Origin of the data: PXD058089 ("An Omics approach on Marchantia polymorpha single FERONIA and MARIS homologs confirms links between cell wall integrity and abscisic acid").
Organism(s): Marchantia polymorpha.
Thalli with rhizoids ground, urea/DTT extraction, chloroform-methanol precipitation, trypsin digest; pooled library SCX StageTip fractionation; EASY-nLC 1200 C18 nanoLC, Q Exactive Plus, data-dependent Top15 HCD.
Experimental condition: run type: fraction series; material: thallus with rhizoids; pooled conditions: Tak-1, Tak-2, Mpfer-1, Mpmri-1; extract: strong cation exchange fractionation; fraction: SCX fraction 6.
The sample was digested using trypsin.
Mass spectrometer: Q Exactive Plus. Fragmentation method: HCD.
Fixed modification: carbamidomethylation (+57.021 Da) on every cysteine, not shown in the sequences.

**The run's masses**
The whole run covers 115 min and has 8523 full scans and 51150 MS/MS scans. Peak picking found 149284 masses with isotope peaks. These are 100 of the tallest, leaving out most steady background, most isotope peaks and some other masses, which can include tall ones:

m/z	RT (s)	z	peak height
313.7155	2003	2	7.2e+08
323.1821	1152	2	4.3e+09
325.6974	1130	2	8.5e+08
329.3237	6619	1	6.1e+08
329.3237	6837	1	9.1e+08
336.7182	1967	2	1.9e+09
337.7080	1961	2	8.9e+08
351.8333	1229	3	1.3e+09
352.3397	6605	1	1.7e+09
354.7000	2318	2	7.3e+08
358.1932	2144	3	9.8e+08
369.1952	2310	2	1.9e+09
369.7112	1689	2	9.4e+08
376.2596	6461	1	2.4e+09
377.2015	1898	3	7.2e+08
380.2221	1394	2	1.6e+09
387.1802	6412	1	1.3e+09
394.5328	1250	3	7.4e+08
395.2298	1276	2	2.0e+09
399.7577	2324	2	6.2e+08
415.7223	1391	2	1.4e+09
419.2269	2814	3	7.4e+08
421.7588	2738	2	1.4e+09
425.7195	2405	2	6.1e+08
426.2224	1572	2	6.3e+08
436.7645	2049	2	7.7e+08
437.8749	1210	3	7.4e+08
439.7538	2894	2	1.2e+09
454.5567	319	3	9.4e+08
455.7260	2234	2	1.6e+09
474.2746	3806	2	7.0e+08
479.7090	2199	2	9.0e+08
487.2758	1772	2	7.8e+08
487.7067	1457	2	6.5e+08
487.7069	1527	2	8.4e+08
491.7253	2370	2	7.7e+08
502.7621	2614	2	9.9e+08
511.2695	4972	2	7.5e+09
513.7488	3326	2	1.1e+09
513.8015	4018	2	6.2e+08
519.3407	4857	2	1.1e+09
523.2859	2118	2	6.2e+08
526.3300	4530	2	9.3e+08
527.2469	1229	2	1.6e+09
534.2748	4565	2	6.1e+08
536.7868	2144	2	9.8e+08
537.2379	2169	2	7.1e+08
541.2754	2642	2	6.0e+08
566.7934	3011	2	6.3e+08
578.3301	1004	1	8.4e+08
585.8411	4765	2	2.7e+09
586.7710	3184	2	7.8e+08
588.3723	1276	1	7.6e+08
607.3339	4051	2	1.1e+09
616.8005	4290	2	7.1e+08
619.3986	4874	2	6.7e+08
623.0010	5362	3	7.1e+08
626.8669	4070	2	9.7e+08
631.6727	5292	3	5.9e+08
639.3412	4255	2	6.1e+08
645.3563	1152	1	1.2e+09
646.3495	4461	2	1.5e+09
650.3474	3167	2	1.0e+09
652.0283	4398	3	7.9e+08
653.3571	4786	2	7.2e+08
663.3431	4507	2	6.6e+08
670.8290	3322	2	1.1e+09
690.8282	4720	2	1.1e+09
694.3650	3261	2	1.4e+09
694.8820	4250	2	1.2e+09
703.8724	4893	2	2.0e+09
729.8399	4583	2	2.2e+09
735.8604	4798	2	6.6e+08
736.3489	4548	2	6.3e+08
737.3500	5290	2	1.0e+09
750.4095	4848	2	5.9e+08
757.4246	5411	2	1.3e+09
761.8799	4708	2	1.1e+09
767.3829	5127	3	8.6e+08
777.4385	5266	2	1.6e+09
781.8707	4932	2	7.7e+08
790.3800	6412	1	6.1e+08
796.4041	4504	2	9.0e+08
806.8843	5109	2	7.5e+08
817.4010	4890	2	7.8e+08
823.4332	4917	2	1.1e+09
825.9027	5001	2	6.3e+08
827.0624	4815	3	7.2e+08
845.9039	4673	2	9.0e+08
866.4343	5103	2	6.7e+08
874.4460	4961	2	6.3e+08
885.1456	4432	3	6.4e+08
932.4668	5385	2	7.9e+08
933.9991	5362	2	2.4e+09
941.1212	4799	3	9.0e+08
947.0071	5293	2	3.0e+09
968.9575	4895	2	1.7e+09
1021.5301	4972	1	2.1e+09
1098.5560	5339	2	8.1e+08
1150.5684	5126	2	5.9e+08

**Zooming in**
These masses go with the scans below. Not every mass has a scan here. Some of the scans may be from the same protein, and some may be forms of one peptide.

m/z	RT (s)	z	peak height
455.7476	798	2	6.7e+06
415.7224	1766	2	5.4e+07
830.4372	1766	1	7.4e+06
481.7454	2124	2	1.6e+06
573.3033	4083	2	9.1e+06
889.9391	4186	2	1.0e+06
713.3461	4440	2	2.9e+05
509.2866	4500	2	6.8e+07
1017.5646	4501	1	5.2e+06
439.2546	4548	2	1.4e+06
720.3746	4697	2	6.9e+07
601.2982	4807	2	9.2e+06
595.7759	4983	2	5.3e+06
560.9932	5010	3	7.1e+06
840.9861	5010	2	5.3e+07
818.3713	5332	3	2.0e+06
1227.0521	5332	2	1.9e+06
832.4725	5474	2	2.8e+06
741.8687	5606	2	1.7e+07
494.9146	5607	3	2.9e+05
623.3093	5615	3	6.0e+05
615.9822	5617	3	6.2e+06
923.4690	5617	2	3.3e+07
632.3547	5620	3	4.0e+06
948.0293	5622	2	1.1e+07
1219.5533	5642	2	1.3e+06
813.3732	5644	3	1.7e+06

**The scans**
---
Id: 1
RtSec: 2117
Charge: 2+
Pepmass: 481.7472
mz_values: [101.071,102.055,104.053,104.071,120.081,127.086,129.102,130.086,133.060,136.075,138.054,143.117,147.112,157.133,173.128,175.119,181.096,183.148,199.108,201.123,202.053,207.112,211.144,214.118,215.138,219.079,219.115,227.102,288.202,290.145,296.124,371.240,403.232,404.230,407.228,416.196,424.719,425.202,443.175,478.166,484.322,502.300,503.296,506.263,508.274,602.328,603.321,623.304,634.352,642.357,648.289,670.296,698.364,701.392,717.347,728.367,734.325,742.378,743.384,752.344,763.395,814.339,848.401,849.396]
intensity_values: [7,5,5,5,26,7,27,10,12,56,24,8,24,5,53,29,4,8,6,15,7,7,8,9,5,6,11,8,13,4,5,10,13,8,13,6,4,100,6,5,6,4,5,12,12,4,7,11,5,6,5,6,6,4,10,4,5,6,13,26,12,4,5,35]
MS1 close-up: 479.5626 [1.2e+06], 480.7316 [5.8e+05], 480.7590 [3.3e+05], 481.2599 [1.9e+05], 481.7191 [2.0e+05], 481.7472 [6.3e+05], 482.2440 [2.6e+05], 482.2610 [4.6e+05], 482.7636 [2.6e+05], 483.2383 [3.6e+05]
Match: LPEDTPYK
Estimated probability: 0.99
Peak labels:
ion	m/z
y(1)	147.112
y(3)	407.228
y(4)	508.274
y(5)	623.304
y(6)	752.344
y(7)	849.396
y(7)^2+	425.202
b(2)	211.144
y(1)-H2O	129.102
y(1)-NH3	130.086
y(7)-H2O^2+	416.196
a(2)	183.148
internal PEDT	443.175
Imm-E	102.055
Imm-Y	136.075

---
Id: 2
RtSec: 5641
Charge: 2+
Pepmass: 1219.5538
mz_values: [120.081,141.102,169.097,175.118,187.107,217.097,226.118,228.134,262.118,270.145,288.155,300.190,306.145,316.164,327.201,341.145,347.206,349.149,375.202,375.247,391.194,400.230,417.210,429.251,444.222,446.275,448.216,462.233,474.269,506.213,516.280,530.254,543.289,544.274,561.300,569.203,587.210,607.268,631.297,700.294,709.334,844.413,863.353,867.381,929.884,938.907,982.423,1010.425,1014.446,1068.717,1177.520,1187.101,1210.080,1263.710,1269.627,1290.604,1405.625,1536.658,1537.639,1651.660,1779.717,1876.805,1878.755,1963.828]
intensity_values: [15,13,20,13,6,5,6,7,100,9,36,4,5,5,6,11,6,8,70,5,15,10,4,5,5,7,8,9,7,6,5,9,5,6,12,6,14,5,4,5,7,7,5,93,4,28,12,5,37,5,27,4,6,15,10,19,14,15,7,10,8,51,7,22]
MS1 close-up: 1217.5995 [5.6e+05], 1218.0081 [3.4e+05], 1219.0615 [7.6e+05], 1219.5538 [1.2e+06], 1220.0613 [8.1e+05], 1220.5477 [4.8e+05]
Match: FNIVSPGADMDIYFPYTDTDR with an M+1 precursor
Estimated probability: 0.99
Peak labels:
ion	m/z
y(1)	175.118
y(3)	391.194
y(4)	506.213
y(5)	607.268
y(7)	867.381
y(8)	1014.446
y(9)	1177.520
y(10)	1290.604
y(11)	1405.625
y(12)	1536.658
y(16)	1876.805
y(16)^2+	938.907
y(17)	1963.828
y(17)^2+	982.423
b(2)	262.118
b(3)	375.202
b(4)	474.269
b(5)	561.300
y(16)-H2O^2+	929.884
b(5)-H2O	543.289
b(5)-NH3	544.274
a(3)	347.206
a(4)	446.275
internal VS-H2O	169.097
internal VS	187.107
internal PGA	226.118
internal NI	228.134
internal IVS	300.190
internal NIV	327.201
internal PGAD	341.145
internal PGADMD	587.210
Imm-F	120.081

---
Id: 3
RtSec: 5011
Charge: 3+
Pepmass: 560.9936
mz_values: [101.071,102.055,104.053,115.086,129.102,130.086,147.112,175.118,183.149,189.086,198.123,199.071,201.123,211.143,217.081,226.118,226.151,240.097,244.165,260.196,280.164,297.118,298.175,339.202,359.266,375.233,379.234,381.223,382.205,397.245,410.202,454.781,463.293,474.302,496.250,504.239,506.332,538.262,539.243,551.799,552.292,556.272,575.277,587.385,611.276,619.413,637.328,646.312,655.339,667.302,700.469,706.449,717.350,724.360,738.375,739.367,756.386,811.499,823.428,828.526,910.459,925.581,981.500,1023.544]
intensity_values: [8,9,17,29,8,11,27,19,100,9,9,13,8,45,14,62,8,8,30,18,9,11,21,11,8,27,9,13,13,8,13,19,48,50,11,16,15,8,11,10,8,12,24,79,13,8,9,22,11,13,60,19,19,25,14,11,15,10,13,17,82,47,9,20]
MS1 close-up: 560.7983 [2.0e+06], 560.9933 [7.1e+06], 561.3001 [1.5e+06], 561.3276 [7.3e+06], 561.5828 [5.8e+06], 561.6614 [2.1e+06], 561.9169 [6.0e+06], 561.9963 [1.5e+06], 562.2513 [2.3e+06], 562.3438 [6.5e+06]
Match: QQGLEVTPQILVVTR
Estimated probability: 0.99
Peak labels:
ion	m/z
y(1)	175.118
y(3)	375.233
y(4)	474.302
y(5)	587.385
y(6)	700.469
y(7)	828.526
y(8)	925.581
y(8)^2+	463.293
b(5)	556.272
b(6)	655.339
b(7)	756.386
b(9)	981.500
y(7)-NH3	811.499
y(8)-NH3^2+	454.781
b(2)-NH3	240.097
b(3)-NH3	297.118
b(4)-NH3	410.202
b(5)-H2O	538.262
b(5)-NH3	539.243
b(6)-H2O	637.328
b(7)-H2O	738.375
a(1)	101.071
internal VTP-H2O	280.164
internal VTP	298.175
internal PQI	339.202
Imm-E	102.055
Likely also present: SENFDELMAAAAEER [z=3] - b(2) 217.081, y(4) 504.239, y(5) 575.277, y(6) 646.312, y(7) 717.350

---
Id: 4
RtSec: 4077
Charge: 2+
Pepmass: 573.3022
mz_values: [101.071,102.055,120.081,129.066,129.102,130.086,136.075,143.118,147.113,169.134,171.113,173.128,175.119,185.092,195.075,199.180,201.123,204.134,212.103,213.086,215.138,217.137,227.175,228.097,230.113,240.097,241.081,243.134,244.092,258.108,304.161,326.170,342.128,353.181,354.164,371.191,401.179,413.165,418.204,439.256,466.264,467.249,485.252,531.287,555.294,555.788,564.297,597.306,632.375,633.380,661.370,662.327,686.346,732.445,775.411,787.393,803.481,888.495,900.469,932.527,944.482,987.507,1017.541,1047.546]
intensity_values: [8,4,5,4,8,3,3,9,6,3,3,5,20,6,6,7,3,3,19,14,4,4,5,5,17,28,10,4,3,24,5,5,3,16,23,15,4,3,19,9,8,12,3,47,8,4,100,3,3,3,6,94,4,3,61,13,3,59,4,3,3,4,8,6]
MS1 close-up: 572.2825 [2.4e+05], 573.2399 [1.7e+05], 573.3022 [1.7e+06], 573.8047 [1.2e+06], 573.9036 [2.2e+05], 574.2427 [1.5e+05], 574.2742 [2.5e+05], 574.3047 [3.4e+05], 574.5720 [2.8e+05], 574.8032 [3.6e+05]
Match: QELLMLNER
Estimated probability: 0.99
Peak labels:
ion	m/z
y(1)	175.119
y(2)	304.161
y(3)	418.204
y(4)	531.287
y(5)	662.327
y(6)	775.411
y(7)	888.495
y(8)	1017.541
b(2)	258.108
b(3)	371.191
y(3)-NH3	401.179
b(2)-H2O	240.097
b(2)-NH3	241.081
b(3)-H2O	353.181
b(3)-NH3	354.164
b(4)-H2O	466.264
b(4)-NH3	467.249
b(5)-H2O	597.306
a(1)	101.071
a(2)	230.113
parent-H2O^2+	564.297
internal LL-CO	199.180
internal EL-CO	215.138
internal LL	227.175
internal EL	243.134
internal NE	244.092
Imm-E	102.055

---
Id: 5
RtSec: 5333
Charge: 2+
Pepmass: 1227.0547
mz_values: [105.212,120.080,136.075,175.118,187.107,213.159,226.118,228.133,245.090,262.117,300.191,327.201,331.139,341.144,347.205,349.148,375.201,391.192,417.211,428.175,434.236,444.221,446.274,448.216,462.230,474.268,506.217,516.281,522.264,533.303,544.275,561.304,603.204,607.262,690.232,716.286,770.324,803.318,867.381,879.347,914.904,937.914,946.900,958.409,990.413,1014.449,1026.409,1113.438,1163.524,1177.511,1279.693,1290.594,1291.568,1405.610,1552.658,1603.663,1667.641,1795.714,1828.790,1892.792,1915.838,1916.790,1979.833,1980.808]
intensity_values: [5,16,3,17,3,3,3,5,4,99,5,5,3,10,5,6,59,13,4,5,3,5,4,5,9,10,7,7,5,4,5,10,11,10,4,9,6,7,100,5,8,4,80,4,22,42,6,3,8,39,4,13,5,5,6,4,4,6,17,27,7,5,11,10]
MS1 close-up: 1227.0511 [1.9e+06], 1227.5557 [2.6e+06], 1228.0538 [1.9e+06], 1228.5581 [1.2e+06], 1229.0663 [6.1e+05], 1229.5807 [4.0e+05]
Match: FNIVSPGADM[Oxidation]DIYFPYTDTDR
Estimated probability: 0.99
Peak labels:
ion	m/z
y(1)	175.118
y(3)	391.192
y(4)	506.217
y(5)	607.262
y(6)	770.324
y(7)	867.381
y(8)	1014.449
y(9)	1177.511
y(10)	1290.594
y(11)	1405.610
y(12)	1552.658
y(16)	1892.792
y(16)^2+	946.900
y(17)	1979.833
y(17)^2+	990.413
b(2)	262.117
b(3)	375.201
b(4)	474.268
b(5)	561.304
y(16)-CH4SO	1828.790
y(16)-CH4SO^2+	914.904
y(17)-CH4SO	1915.838
b(2)-NH3	245.090
b(5)-NH3	544.275
a(3)	347.205
a(4)	446.274
a(5)	533.303
internal VS	187.107
internal IV	213.159
internal PGA	226.118
internal NI	228.133
internal IVS	300.191
internal NIV	327.201
internal PGAD	341.144
internal PGADM[Oxidation]D	603.204
Imm-F	120.080
Imm-Y	136.075

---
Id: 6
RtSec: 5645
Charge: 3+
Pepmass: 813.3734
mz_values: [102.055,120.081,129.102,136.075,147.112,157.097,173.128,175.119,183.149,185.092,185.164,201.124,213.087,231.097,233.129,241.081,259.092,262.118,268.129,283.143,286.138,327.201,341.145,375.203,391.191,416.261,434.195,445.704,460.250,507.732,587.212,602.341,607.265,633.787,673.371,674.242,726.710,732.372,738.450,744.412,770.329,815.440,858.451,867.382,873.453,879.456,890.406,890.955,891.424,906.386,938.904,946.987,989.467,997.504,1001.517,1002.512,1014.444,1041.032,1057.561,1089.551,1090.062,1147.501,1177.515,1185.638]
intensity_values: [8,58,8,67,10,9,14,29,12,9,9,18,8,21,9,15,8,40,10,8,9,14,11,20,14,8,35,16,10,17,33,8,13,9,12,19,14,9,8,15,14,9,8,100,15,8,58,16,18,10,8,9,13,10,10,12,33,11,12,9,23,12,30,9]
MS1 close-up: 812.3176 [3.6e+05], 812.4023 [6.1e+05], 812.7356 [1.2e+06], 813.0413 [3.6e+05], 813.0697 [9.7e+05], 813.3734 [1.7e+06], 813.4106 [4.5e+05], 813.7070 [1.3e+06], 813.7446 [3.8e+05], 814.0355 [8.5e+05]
Match: FNIVSPGADMDIYFPYTDTDR with an M+1 precursor
Estimated probability: 0.99
Peak labels:
ion	m/z
y(1)	175.119
y(3)	391.191
y(5)	607.265
y(6)	770.329
y(7)	867.382
y(7)^2+	434.195
y(8)	1014.444
y(8)^2+	507.732
y(9)	1177.515
y(16)^2+	938.904
b(2)	262.118
b(3)	375.203
b(11)	1147.501
internal SP-CO	157.097
internal SP	185.092
internal NIV	327.201
internal PGAD	341.145
internal PGADMD	587.212
Imm-F	120.081
Imm-Y	136.075

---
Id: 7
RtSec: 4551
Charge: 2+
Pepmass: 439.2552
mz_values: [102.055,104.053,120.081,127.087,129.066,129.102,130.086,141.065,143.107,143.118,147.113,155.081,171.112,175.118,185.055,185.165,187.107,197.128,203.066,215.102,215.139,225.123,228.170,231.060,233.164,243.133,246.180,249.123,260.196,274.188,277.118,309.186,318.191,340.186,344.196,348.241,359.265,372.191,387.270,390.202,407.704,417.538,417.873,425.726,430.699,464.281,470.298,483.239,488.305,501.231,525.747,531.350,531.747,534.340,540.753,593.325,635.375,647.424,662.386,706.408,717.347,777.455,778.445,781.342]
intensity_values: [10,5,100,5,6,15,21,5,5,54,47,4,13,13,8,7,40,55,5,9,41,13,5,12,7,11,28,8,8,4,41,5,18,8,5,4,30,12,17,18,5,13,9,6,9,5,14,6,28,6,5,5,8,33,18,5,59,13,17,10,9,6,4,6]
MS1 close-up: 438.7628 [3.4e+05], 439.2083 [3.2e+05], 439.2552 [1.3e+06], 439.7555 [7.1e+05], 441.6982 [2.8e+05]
Match: ELFELVK
Estimated probability: 0.95
Peak labels:
ion	m/z
y(1)	147.113
y(2)	246.180
y(3)	359.265
y(4)	488.305
y(5)	635.375
y(5)^2+	318.191
b(2)	243.133
b(3)	390.202
y(1)-H2O	129.102
y(1)-NH3	130.086
y(2)-H2O	228.170
y(4)-H2O	470.298
y(5)-H2O^2+	309.186
b(2)-H2O	225.123
b(3)-H2O	372.191
b(4)-H2O	501.231
a(1)	102.055
a(2)	215.139
internal FE-CO	249.123
internal FE	277.118
Imm-F	120.081

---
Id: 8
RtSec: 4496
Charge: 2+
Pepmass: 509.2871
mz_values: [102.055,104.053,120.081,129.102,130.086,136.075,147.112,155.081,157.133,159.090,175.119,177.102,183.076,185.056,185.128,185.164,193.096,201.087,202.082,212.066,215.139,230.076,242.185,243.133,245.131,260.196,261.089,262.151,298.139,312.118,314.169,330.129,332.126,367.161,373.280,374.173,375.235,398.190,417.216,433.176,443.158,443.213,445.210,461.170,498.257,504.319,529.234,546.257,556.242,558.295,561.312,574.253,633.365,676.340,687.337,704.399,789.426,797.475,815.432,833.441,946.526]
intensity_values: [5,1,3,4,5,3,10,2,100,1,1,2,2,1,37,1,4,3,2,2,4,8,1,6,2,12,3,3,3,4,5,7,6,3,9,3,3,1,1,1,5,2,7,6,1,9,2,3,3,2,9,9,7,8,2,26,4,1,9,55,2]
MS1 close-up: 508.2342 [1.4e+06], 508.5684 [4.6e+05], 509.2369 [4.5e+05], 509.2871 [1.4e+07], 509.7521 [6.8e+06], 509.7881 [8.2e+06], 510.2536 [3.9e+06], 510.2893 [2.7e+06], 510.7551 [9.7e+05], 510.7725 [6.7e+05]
Match: ALEAEMLLK
Estimated probability: 0.99
Peak labels:
ion	m/z
y(1)	147.112
y(2)	260.196
y(3)	373.280
y(4)	504.319
y(5)	633.365
y(6)	704.399
y(7)	833.441
y(8)	946.526
b(2)	185.128
b(3)	314.169
y(1)-H2O	129.102
y(1)-NH3	130.086
y(2)-H2O	242.185
y(7)-H2O	815.432
a(2)	157.133
internal EA-H2O	183.076
internal EA	201.087
internal LE-CO	215.139
internal LE	243.133
internal ML	245.131
internal EM	261.089
internal EAE-H2O	312.118
internal EAE	330.129
internal AEM	332.126
internal EML	374.173
internal LEAE	443.213
internal AEML	445.210
internal EAEM	461.170
Imm-E	102.055
Imm-M	104.053
Likely also present: DNLDWLSR [z=2] - y(1) 175.119, b(2) 230.076, y(2) 262.151, y(3) 375.235, y(4) 561.312, y(5) 676.340, y(6) 789.426

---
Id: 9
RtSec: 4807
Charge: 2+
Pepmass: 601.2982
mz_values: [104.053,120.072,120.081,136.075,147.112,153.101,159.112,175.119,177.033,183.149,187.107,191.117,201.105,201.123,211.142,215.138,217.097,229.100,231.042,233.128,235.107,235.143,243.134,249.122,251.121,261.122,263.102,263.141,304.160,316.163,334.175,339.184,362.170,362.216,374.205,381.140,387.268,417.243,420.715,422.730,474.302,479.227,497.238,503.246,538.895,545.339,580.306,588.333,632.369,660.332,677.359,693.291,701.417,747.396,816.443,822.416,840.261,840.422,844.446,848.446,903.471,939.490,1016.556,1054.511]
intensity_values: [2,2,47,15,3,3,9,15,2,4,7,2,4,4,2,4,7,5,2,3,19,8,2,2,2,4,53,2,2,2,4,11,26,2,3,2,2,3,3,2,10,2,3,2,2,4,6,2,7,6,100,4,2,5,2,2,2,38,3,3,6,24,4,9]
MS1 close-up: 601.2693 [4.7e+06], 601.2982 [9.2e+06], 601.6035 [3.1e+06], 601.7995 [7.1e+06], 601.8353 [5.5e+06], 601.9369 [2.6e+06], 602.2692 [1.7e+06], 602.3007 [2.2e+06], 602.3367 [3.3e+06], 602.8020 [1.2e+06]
Match: FDVYPYLER
Estimated probability: 0.99
Peak labels:
ion	m/z
y(1)	175.119
y(2)	304.160
y(3)	417.243
y(4)	580.306
y(5)	677.359
y(5)^2+	339.184
y(6)	840.422
y(6)^2+	420.715
y(7)	939.490
y(8)	1054.511
b(2)	263.102
b(3)	362.170
y(5)-NH3	660.332
y(6)-H2O	822.416
a(2)	235.107
a(3)	334.175
internal LE-CO	215.138
internal YP-CO	233.128
internal LE	243.134
internal YP	261.122
internal PYL	374.205
internal PYLE	503.246
Imm-F	120.081
Imm-Y	136.075
Likely also present: SVLSDIGADVVK [z=2] - y(1) 147.112, b(2) 187.107, y(6) 588.333, y(7) 701.417, y(8) 816.443, y(9) 903.471, y(10) 1016.556

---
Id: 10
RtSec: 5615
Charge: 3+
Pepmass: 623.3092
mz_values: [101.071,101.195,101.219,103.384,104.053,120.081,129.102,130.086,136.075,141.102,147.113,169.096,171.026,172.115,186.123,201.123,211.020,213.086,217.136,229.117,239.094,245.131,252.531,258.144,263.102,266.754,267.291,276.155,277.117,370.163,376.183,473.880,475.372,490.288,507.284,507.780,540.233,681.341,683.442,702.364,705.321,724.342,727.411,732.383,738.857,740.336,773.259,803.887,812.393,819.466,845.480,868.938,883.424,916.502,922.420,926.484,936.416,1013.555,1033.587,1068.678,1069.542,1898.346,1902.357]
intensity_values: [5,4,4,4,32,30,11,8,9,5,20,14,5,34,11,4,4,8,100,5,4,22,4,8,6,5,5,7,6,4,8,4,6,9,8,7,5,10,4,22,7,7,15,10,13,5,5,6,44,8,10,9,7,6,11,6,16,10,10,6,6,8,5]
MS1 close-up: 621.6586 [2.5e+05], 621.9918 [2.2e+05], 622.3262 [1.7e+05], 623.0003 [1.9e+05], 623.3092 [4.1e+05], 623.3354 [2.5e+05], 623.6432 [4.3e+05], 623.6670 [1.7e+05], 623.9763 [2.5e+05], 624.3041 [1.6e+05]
Match: MLFDILQAPDPDTLEK with a sodium ion in place of a proton (+21.982 Da) (unlocalised)
Estimated probability: 0.90
Peak labels:
ion	m/z
y(1)	147.113
y(2)	276.155
y(4)	490.288
y(6)	702.364
y(8)	936.416
y(12)^2+	681.341
y(13)^2+	738.857
y(14)^2+	812.393
y(15)^2+	868.938
b(2)	245.131
y(1)-H2O	129.102
y(1)-NH3	130.086
y(2)-H2O	258.144
y(14)-NH3^2+	803.887
a(2)	217.136
internal AP-CO	141.102
internal AP	169.096
internal DI-CO	201.123
internal PD	213.086
internal DI	229.117
internal FD	263.102
internal LFD	376.183
Imm-Q	101.071
Imm-M	104.053
Imm-F	120.081

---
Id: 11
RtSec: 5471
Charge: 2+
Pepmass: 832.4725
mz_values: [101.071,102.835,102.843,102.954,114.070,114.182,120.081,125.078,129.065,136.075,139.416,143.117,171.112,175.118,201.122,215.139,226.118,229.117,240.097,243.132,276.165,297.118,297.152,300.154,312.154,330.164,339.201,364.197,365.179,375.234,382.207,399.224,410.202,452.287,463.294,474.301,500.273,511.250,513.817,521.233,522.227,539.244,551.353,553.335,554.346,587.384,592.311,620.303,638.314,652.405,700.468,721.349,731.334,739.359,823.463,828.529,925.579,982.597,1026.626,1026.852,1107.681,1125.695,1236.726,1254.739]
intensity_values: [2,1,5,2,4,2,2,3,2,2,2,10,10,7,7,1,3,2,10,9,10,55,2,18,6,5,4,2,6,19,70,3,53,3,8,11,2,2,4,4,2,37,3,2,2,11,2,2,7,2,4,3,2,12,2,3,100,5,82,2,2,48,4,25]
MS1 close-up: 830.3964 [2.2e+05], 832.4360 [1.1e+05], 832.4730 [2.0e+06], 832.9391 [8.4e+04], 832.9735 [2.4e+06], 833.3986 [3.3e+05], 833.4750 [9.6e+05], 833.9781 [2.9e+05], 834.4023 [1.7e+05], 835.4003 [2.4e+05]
Against scan 3, this peptide measures about 17.03 Da lighter. Recurring here: that scan's y(1), y(3), y(4), y(5), y(6), y(7), y(8) and y(8)^2+. Moved by the same mass: scan 3's b(5) to 539.244, b(6) to 638.314, b(7) to 739.359.
Match: [Gln->pyro-Glu]-QQGLEVTPQILVVTR
Estimated probability: 0.99
Peak labels:
ion	m/z
y(1)	175.118
y(2)	276.165
y(3)	375.234
y(4)	474.301
y(5)	587.384
y(6)	700.468
y(7)	828.529
y(8)	925.579
y(8)^2+	463.294
y(9)	1026.626
y(9)^2+	513.817
y(10)	1125.695
y(11)	1254.739
b(2)	240.097
b(3)	297.118
b(4)	410.202
b(5)	539.244
b(6)	638.314
b(7)	739.359
y(10)-H2O	1107.681
y(10)-H2O^2+	554.346
y(11)-H2O	1236.726
b(5)-H2O	521.233
b(6)-H2O	620.303
b(7)-H2O	721.349
a(4)	382.207
a(5)	511.250
parent-H2O^2+	823.463
internal GL-CO	143.117
internal GL	171.112
internal VT	201.122
internal LE-CO	215.139
internal PQ	226.118
internal EV	229.117
internal LE	243.132
internal GLE	300.154
internal EVT-H2O	312.154
internal EVT	330.164
internal PQI	339.201
internal GLEV	399.224
internal PQIL	452.287
internal PQILV	551.353
Imm-Q	101.071

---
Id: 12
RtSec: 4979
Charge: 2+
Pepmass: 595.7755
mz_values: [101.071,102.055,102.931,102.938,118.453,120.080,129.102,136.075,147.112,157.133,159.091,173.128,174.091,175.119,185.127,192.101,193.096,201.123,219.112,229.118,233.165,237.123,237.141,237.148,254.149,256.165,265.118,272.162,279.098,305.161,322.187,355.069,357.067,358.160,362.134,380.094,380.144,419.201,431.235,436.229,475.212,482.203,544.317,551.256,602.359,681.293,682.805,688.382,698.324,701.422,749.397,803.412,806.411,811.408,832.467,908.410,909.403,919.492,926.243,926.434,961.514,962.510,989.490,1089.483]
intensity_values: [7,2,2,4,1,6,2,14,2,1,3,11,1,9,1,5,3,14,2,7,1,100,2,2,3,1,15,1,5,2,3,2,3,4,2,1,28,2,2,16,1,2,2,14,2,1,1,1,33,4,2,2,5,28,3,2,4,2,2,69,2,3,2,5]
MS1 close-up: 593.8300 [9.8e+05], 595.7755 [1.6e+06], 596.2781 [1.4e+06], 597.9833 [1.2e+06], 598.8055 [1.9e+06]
Match: TYDLFDNFR
Estimated probability: 0.99
Peak labels:
ion	m/z
y(1)	175.119
y(2)	322.187
y(3)	436.229
y(4)	551.256
y(5)	698.324
y(6)	811.408
y(7)	926.434
b(2)	265.118
b(3)	380.144
y(2)-NH3	305.161
y(3)-NH3	419.201
y(5)-NH3	681.293
y(7)-NH3	909.403
b(3)-H2O	362.134
a(2)	237.123
internal DL-CO	201.123
internal DL	229.118
internal YD	279.098
Imm-F	120.080
Imm-Y	136.075

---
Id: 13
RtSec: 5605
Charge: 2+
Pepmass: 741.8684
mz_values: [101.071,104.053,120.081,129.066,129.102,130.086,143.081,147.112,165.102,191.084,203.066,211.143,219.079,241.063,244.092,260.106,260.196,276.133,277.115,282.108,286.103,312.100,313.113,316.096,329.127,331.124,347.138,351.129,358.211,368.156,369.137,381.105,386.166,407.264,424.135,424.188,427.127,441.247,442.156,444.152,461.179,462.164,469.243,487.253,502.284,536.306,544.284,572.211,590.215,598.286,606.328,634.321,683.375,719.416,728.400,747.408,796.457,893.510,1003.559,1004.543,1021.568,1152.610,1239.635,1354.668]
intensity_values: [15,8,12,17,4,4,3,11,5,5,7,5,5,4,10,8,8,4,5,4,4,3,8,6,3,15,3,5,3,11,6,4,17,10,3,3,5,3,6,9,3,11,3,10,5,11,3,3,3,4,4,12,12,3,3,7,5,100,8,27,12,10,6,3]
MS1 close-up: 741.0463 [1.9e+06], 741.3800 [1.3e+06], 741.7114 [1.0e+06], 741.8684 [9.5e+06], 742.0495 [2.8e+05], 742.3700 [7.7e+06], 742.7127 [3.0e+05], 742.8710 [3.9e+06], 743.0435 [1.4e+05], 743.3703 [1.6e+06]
Match: GADSMQPLFEFLK
Estimated probability: 0.99
Peak labels:
ion	m/z
y(1)	147.112
y(2)	260.196
y(3)	407.264
y(4)	536.306
y(5)	683.375
y(6)	796.457
y(7)	893.510
y(8)	1021.568
y(9)	1152.610
y(10)	1239.635
y(11)	1354.668
b(2)	129.066
b(3)	244.092
b(4)	331.124
b(5)	462.164
y(1)-H2O	129.102
y(1)-NH3	130.086
y(8)-H2O	1003.559
y(8)-NH3	1004.543
y(8)-H2O^2+	502.284
b(4)-H2O	313.113
b(5)-H2O	444.152
b(6)-H2O	572.211
a(2)	101.071
internal SM-CO	191.084
internal DS	203.066
internal PL	211.143
internal SM	219.079
internal MQ	260.106
internal FE	277.115
internal SMQ-H2O	329.127
internal SMQ	347.138
internal PLF	358.211
internal FEF	424.188
internal PLFE	487.253
internal PLFEF	634.321
internal PLFEFL	747.408
Imm-M	104.053
Imm-F	120.081

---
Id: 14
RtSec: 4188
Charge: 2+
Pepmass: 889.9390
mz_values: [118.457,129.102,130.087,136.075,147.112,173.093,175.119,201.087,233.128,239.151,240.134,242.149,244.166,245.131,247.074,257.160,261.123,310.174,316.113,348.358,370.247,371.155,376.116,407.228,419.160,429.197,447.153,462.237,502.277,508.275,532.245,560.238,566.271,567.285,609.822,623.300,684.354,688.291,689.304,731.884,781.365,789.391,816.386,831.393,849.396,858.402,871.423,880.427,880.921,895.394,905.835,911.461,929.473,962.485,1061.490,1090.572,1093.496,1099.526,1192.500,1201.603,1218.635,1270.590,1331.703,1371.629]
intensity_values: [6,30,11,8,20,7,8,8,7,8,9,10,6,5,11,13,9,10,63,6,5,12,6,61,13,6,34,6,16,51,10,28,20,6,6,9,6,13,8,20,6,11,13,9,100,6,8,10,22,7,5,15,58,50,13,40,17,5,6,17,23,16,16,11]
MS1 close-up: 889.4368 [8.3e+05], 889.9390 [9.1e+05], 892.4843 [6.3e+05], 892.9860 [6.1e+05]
Match: AEDMLQKLPEDTPYK with an M+1 precursor
Estimated probability: 0.99
Peak labels:
ion	m/z
y(1)	147.112
y(2)	310.174
y(3)	407.228
y(4)	508.275
y(5)	623.300
y(7)	849.396
y(8)	962.485
y(9)	1090.572
y(10)	1218.635
y(10)^2+	609.822
y(11)	1331.703
y(12)^2+	731.884
y(13)^2+	789.391
b(2)	201.087
b(3)	316.113
b(4)	447.153
b(5)	560.238
b(6)	688.291
b(7)	816.386
b(8)	929.473
b(11)	1270.590
b(12)	1371.629
y(1)-H2O	129.102
y(1)-NH3	130.087
y(7)-H2O	831.393
y(10)-NH3	1201.603
b(8)-H2O	911.461
a(2)	173.093
a(4)	419.160
a(5)	532.245
parent-H2O^2+	880.427
parent-NH3^2+	880.921
internal PY-CO	233.128
internal LQ	242.149
internal ML	245.131
internal DM	247.074
internal QK	257.160
internal PY	261.123
internal LQK	370.247
internal EDM	376.116
Imm-Y	136.075

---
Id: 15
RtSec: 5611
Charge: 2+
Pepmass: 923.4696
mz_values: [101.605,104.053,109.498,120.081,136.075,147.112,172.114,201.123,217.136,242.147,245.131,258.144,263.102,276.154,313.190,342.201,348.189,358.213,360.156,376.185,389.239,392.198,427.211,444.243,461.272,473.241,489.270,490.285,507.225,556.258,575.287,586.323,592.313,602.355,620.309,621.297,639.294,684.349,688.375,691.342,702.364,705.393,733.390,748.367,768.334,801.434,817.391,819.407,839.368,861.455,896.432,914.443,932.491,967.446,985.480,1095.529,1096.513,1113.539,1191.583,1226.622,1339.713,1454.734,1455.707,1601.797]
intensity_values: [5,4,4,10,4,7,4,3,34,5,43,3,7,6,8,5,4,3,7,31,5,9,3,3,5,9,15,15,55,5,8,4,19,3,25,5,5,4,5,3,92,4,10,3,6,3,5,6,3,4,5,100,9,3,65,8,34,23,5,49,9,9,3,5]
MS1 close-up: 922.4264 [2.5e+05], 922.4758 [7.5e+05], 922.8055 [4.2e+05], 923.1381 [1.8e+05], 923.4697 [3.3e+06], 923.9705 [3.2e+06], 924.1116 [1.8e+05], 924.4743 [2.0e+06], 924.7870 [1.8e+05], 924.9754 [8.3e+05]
Relative to scan 10, this peptide measures about 21.98 Da lighter. Recurring here: that scan's b(2), y(1), y(2), y(4) and y(6). Moved by the same mass: scan 10's y(8) to 914.443.
Match: MLFDILQAPDPDTLEK
Estimated probability: 0.99
Peak labels:
ion	m/z
y(1)	147.112
y(2)	276.154
y(3)	389.239
y(4)	490.285
y(6)	702.364
y(7)	817.391
y(8)	914.443
y(9)	985.480
y(10)	1113.539
y(11)	1226.622
y(12)	1339.713
y(13)	1454.734
y(14)	1601.797
b(2)	245.131
b(3)	392.198
b(4)	507.225
b(5)	620.309
b(6)	733.390
b(7)	861.455
b(8)	932.491
y(2)-H2O	258.144
y(6)-H2O	684.349
y(8)-H2O	896.432
y(10)-H2O	1095.529
y(10)-NH3	1096.513
a(2)	217.136
a(5)	592.313
a(6)	705.393
internal LQ	242.147
internal FD	263.102
internal DIL	342.201
internal LFD	376.185
internal LFDI	489.270
internal PDTLE	556.258
internal PDPDTL	639.294
Imm-M	104.053
Imm-F	120.081

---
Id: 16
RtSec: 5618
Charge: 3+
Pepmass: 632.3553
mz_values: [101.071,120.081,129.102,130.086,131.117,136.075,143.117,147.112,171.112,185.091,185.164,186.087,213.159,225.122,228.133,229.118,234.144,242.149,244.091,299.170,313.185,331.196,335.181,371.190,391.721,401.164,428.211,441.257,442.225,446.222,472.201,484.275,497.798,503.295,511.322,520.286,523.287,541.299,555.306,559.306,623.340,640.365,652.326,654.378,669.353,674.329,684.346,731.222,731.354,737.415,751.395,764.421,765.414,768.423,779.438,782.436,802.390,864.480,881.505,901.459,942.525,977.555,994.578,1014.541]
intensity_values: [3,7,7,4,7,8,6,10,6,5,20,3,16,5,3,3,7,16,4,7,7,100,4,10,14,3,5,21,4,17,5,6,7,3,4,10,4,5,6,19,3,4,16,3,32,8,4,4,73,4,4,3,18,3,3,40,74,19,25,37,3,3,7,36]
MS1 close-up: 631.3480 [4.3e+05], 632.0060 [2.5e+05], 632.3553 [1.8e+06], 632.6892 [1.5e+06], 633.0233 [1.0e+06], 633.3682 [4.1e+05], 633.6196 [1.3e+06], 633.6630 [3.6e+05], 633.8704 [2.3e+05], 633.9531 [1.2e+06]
Match: LQELANLVLVAGDIDPSK
Estimated probability: 0.99
Peak labels:
ion	m/z
y(1)	147.112
y(2)	234.144
y(3)	331.196
y(4)	446.222
y(5)	559.306
y(6)	674.329
y(7)	731.354
y(8)	802.390
y(9)	901.459
y(10)	1014.541
b(2)	242.149
b(3)	371.190
b(4)	484.275
b(5)	555.306
b(6)	669.353
b(7)	782.436
b(8)	881.505
y(1)-H2O	129.102
y(1)-NH3	130.086
y(3)-H2O	313.185
y(4)-H2O	428.211
y(5)-H2O	541.299
y(9)-H2O^2+	442.225
b(2)-NH3	225.122
b(6)-NH3	652.326
b(7)-H2O	764.421
b(7)-NH3	765.414
b(8)-NH3	864.480
b(9)-NH3	977.555
internal VA-CO	143.117
internal VA	171.112
internal PS	185.091
internal LV-CO	185.164
internal AN	186.087
internal LV	213.159
internal NL	228.133
internal DI	229.118
internal AGD	244.091
internal LAN	299.170
internal GDID	401.164
Imm-Q	101.071

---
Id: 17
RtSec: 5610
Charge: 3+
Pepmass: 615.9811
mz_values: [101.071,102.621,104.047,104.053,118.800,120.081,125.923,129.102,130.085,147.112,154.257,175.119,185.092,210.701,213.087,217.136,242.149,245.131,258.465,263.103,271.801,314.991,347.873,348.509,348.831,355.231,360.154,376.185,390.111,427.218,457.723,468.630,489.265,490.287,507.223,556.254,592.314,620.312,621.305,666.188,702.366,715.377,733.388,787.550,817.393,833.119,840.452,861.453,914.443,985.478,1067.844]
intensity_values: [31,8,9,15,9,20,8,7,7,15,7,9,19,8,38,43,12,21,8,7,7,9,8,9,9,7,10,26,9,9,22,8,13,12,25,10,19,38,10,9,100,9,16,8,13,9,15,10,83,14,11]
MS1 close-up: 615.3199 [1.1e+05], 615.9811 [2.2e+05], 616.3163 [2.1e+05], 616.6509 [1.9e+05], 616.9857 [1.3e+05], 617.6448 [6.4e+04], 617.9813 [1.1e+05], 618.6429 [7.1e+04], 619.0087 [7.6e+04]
The same neutral mass as scan 15, in a different charge state and at about the same time. Shared peaks include that scan's b(6), b(7), y(1), y(4), y(6), y(7), y(8) and y(9).
Match: MLFDILQAPDPDTLEK
Estimated probability: 0.99
Peak labels:
ion	m/z
y(1)	147.112
y(4)	490.287
y(6)	702.366
y(7)	817.393
y(8)	914.443
y(8)^2+	457.723
y(9)	985.478
b(2)	245.131
b(4)	507.223
b(5)	620.312
b(6)	733.388
b(7)	861.453
y(1)-H2O	129.102
y(1)-NH3	130.085
b(6)-H2O	715.377
a(2)	217.136
a(5)	592.314
internal PD-CO	185.092
internal PD	213.087
internal LQ	242.149
internal FD	263.103
internal ILQ	355.231
internal LFD	376.185
internal PDTL	427.218
Imm-Q	101.071
Imm-M	104.053
Imm-F	120.081

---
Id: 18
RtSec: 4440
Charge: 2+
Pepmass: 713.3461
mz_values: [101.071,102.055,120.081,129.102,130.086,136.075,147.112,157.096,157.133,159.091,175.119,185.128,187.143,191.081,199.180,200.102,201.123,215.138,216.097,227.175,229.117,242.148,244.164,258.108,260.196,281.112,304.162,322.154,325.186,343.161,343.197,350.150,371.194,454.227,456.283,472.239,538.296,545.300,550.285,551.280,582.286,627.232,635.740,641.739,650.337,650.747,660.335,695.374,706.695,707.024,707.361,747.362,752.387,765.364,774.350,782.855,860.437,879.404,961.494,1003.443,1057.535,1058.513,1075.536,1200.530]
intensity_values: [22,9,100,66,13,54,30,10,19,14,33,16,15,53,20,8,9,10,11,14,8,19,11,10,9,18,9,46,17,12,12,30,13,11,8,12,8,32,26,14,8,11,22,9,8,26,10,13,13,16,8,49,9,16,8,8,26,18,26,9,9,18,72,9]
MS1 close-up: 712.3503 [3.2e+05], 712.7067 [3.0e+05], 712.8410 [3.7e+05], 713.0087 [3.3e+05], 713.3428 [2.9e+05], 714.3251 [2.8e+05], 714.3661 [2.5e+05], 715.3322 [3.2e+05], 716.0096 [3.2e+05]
Match: YWNTLSDAGLER with an M+1 precursor
Estimated probability: 0.99
Peak labels:
ion	m/z
y(1)	175.119
y(2)	304.162
y(5)	545.300
y(6)	660.335
y(7)	747.362
y(9)	961.494
y(10)	1075.536
b(2)	350.150
y(10)-H2O	1057.535
y(10)-NH3	1058.513
a(2)	322.154
internal AGL	242.148
internal AGLE	371.194
Imm-E	102.055
Imm-Y	136.075
Imm-W	159.091

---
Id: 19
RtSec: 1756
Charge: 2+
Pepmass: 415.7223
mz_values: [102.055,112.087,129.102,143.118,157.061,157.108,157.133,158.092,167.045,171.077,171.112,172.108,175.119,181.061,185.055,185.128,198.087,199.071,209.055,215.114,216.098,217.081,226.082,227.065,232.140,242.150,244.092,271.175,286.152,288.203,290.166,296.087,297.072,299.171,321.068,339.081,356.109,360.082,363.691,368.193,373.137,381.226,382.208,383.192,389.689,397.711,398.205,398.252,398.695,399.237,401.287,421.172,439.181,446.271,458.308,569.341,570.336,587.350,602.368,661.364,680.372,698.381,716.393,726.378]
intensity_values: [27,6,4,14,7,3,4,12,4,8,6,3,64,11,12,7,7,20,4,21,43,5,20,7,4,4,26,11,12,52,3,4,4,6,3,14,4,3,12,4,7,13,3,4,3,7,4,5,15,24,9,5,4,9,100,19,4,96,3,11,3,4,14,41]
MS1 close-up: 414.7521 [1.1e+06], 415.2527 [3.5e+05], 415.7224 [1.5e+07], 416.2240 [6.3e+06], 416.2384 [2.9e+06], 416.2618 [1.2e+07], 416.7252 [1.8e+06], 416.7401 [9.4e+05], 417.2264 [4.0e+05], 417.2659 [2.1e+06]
Match: NEEGILR
Estimated probability: 0.99
Peak labels:
ion	m/z
y(1)	175.119
y(2)	288.203
y(3)	401.287
y(4)	458.308
y(5)	587.350
y(6)	716.393
b(2)	244.092
b(3)	373.137
y(1)-H2O	157.108
y(1)-NH3	158.092
y(2)-NH3	271.175
y(5)-H2O	569.341
y(6)-H2O	698.381
b(2)-H2O	226.082
b(2)-NH3	227.065
b(3)-NH3	356.109
a(2)	216.098
internal GI-CO	143.118
internal GI	171.112
Imm-E	102.055
Imm-R-NH3	112.087

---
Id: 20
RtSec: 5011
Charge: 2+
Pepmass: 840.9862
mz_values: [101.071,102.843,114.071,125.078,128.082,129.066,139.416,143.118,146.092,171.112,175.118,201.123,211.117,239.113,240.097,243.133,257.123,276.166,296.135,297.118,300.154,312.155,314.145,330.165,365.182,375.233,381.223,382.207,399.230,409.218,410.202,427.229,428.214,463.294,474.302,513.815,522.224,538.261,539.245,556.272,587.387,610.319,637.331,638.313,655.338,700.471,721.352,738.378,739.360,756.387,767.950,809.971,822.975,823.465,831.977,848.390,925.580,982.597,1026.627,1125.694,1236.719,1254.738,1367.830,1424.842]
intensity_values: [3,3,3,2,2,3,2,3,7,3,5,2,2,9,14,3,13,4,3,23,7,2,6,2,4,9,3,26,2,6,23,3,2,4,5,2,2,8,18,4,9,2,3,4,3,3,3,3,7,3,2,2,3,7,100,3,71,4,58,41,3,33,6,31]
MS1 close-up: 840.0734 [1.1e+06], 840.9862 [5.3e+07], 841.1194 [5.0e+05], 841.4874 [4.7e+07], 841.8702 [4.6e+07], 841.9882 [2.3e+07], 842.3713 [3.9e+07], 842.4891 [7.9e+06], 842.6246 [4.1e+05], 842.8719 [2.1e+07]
Same neutral mass as scan 3, in a different charge state and at about the same time. Recurring here: scan 3's b(7), y(1), y(3), y(4), y(5), y(6), y(8) and y(8)^2+.
Match: QQGLEVTPQILVVTR
Estimated probability: 0.99
Peak labels:
ion	m/z
y(1)	175.118
y(2)	276.166
y(3)	375.233
y(4)	474.302
y(5)	587.387
y(6)	700.471
y(8)	925.580
y(8)^2+	463.294
y(9)	1026.627
y(9)^2+	513.815
y(10)	1125.694
y(11)	1254.738
y(12)	1367.830
y(13)	1424.842
b(2)	257.123
b(3)	314.145
b(4)	427.229
b(5)	556.272
b(6)	655.338
b(7)	756.387
y(11)-H2O	1236.719
y(14)-H2O^2+	767.950
b(2)-H2O	239.113
b(2)-NH3	240.097
b(3)-H2O	296.135
b(3)-NH3	297.118
b(4)-H2O	409.218
b(4)-NH3	410.202
b(5)-H2O	538.261
b(5)-NH3	539.245
b(6)-H2O	637.331
b(6)-NH3	638.313
b(7)-H2O	738.378
b(7)-NH3	739.360
a(1)	101.071
parent-H2O^2+	831.977
internal GL-CO	143.118
internal GL	171.112
internal VT	201.123
internal LE	243.133
internal GLE	300.154
internal EVT-H2O	312.155
internal EVT	330.165
internal QGLE	428.214

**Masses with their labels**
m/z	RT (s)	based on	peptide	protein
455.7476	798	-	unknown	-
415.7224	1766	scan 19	NEEGILR	Sucrose synthase (A0A2R6W9W3)
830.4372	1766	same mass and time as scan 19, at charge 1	NEEGILR	Sucrose synthase (A0A2R6W9W3)
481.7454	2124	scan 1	LPEDTPYK	Sucrose synthase (A0A2R6W9W3)
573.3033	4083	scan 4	QELLMLNER	Sucrose synthase (A0A2R6W9W3)
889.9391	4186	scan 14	AEDMLQKLPEDTPYK with an M+1 precursor	Sucrose synthase (A0A2R6W9W3)
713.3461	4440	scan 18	YWNTLSDAGLER with an M+1 precursor	Sucrose synthase (A0A2R6W9W3)
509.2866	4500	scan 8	ALEAEMLLK	Sucrose synthase (A0A2R6W9W3)
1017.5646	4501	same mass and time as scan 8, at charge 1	ALEAEMLLK	Sucrose synthase (A0A2R6W9W3)
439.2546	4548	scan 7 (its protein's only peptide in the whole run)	ELFELVK	Uncharacterized protein (A0AAF6BB96) (rests on one peptide)
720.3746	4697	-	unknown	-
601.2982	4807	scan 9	FDVYPYLER	Sucrose synthase (A0A2R6W9W3)
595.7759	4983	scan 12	TYDLFDNFR	Sucrose synthase (A0A2R6W9W3)
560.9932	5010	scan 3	QQGLEVTPQILVVTR	Sucrose synthase (A0A2R6W9W3)
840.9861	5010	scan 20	QQGLEVTPQILVVTR	Sucrose synthase (A0A2R6W9W3)
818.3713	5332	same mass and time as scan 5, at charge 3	FNIVSPGADM[Oxidation]DIYFPYTDTDR	Sucrose synthase (A0A2R6W9W3)
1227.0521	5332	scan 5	FNIVSPGADM[Oxidation]DIYFPYTDTDR	Sucrose synthase (A0A2R6W9W3)
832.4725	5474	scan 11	[Gln->pyro-Glu]-QQGLEVTPQILVVTR	Sucrose synthase (A0A2R6W9W3)
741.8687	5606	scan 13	GADSMQPLFEFLK	Sucrose synthase (A0A2R6W9W3)
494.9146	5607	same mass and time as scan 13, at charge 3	GADSMQPLFEFLK	Sucrose synthase (A0A2R6W9W3)
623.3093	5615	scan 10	MLFDILQAPDPDTLEK plus a sodium ion in place of a proton (+21.982 Da), site not determined	Sucrose synthase (A0A2R6W9W3)
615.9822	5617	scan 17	MLFDILQAPDPDTLEK	Sucrose synthase (A0A2R6W9W3)
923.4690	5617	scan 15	MLFDILQAPDPDTLEK	Sucrose synthase (A0A2R6W9W3)
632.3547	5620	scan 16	LQELANLVLVAGDIDPSK	Sucrose synthase (A0A2R6W9W3)
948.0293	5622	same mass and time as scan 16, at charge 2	LQELANLVLVAGDIDPSK	Sucrose synthase (A0A2R6W9W3)
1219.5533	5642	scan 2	FNIVSPGADMDIYFPYTDTDR with an M+1 precursor	Sucrose synthase (A0A2R6W9W3)
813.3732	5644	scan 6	FNIVSPGADMDIYFPYTDTDR with an M+1 precursor	Sucrose synthase (A0A2R6W9W3)

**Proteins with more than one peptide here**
- Scans 1, 2, 3, 4, 5, 6, 8, 9, 10, 11, 12, 13, 14, 15, 16, 17, 18, 19 and 20: 13 peptides of Sucrose synthase (MARPO_0122s0057, A0A2R6W9W3). These scans cover residues 168-180, 186-194, 208-222, 250-265, 309-317, 320-334, 366-372, 378-386, 516-536, 595-612, 631-639 and 733-744 of its 832 residues.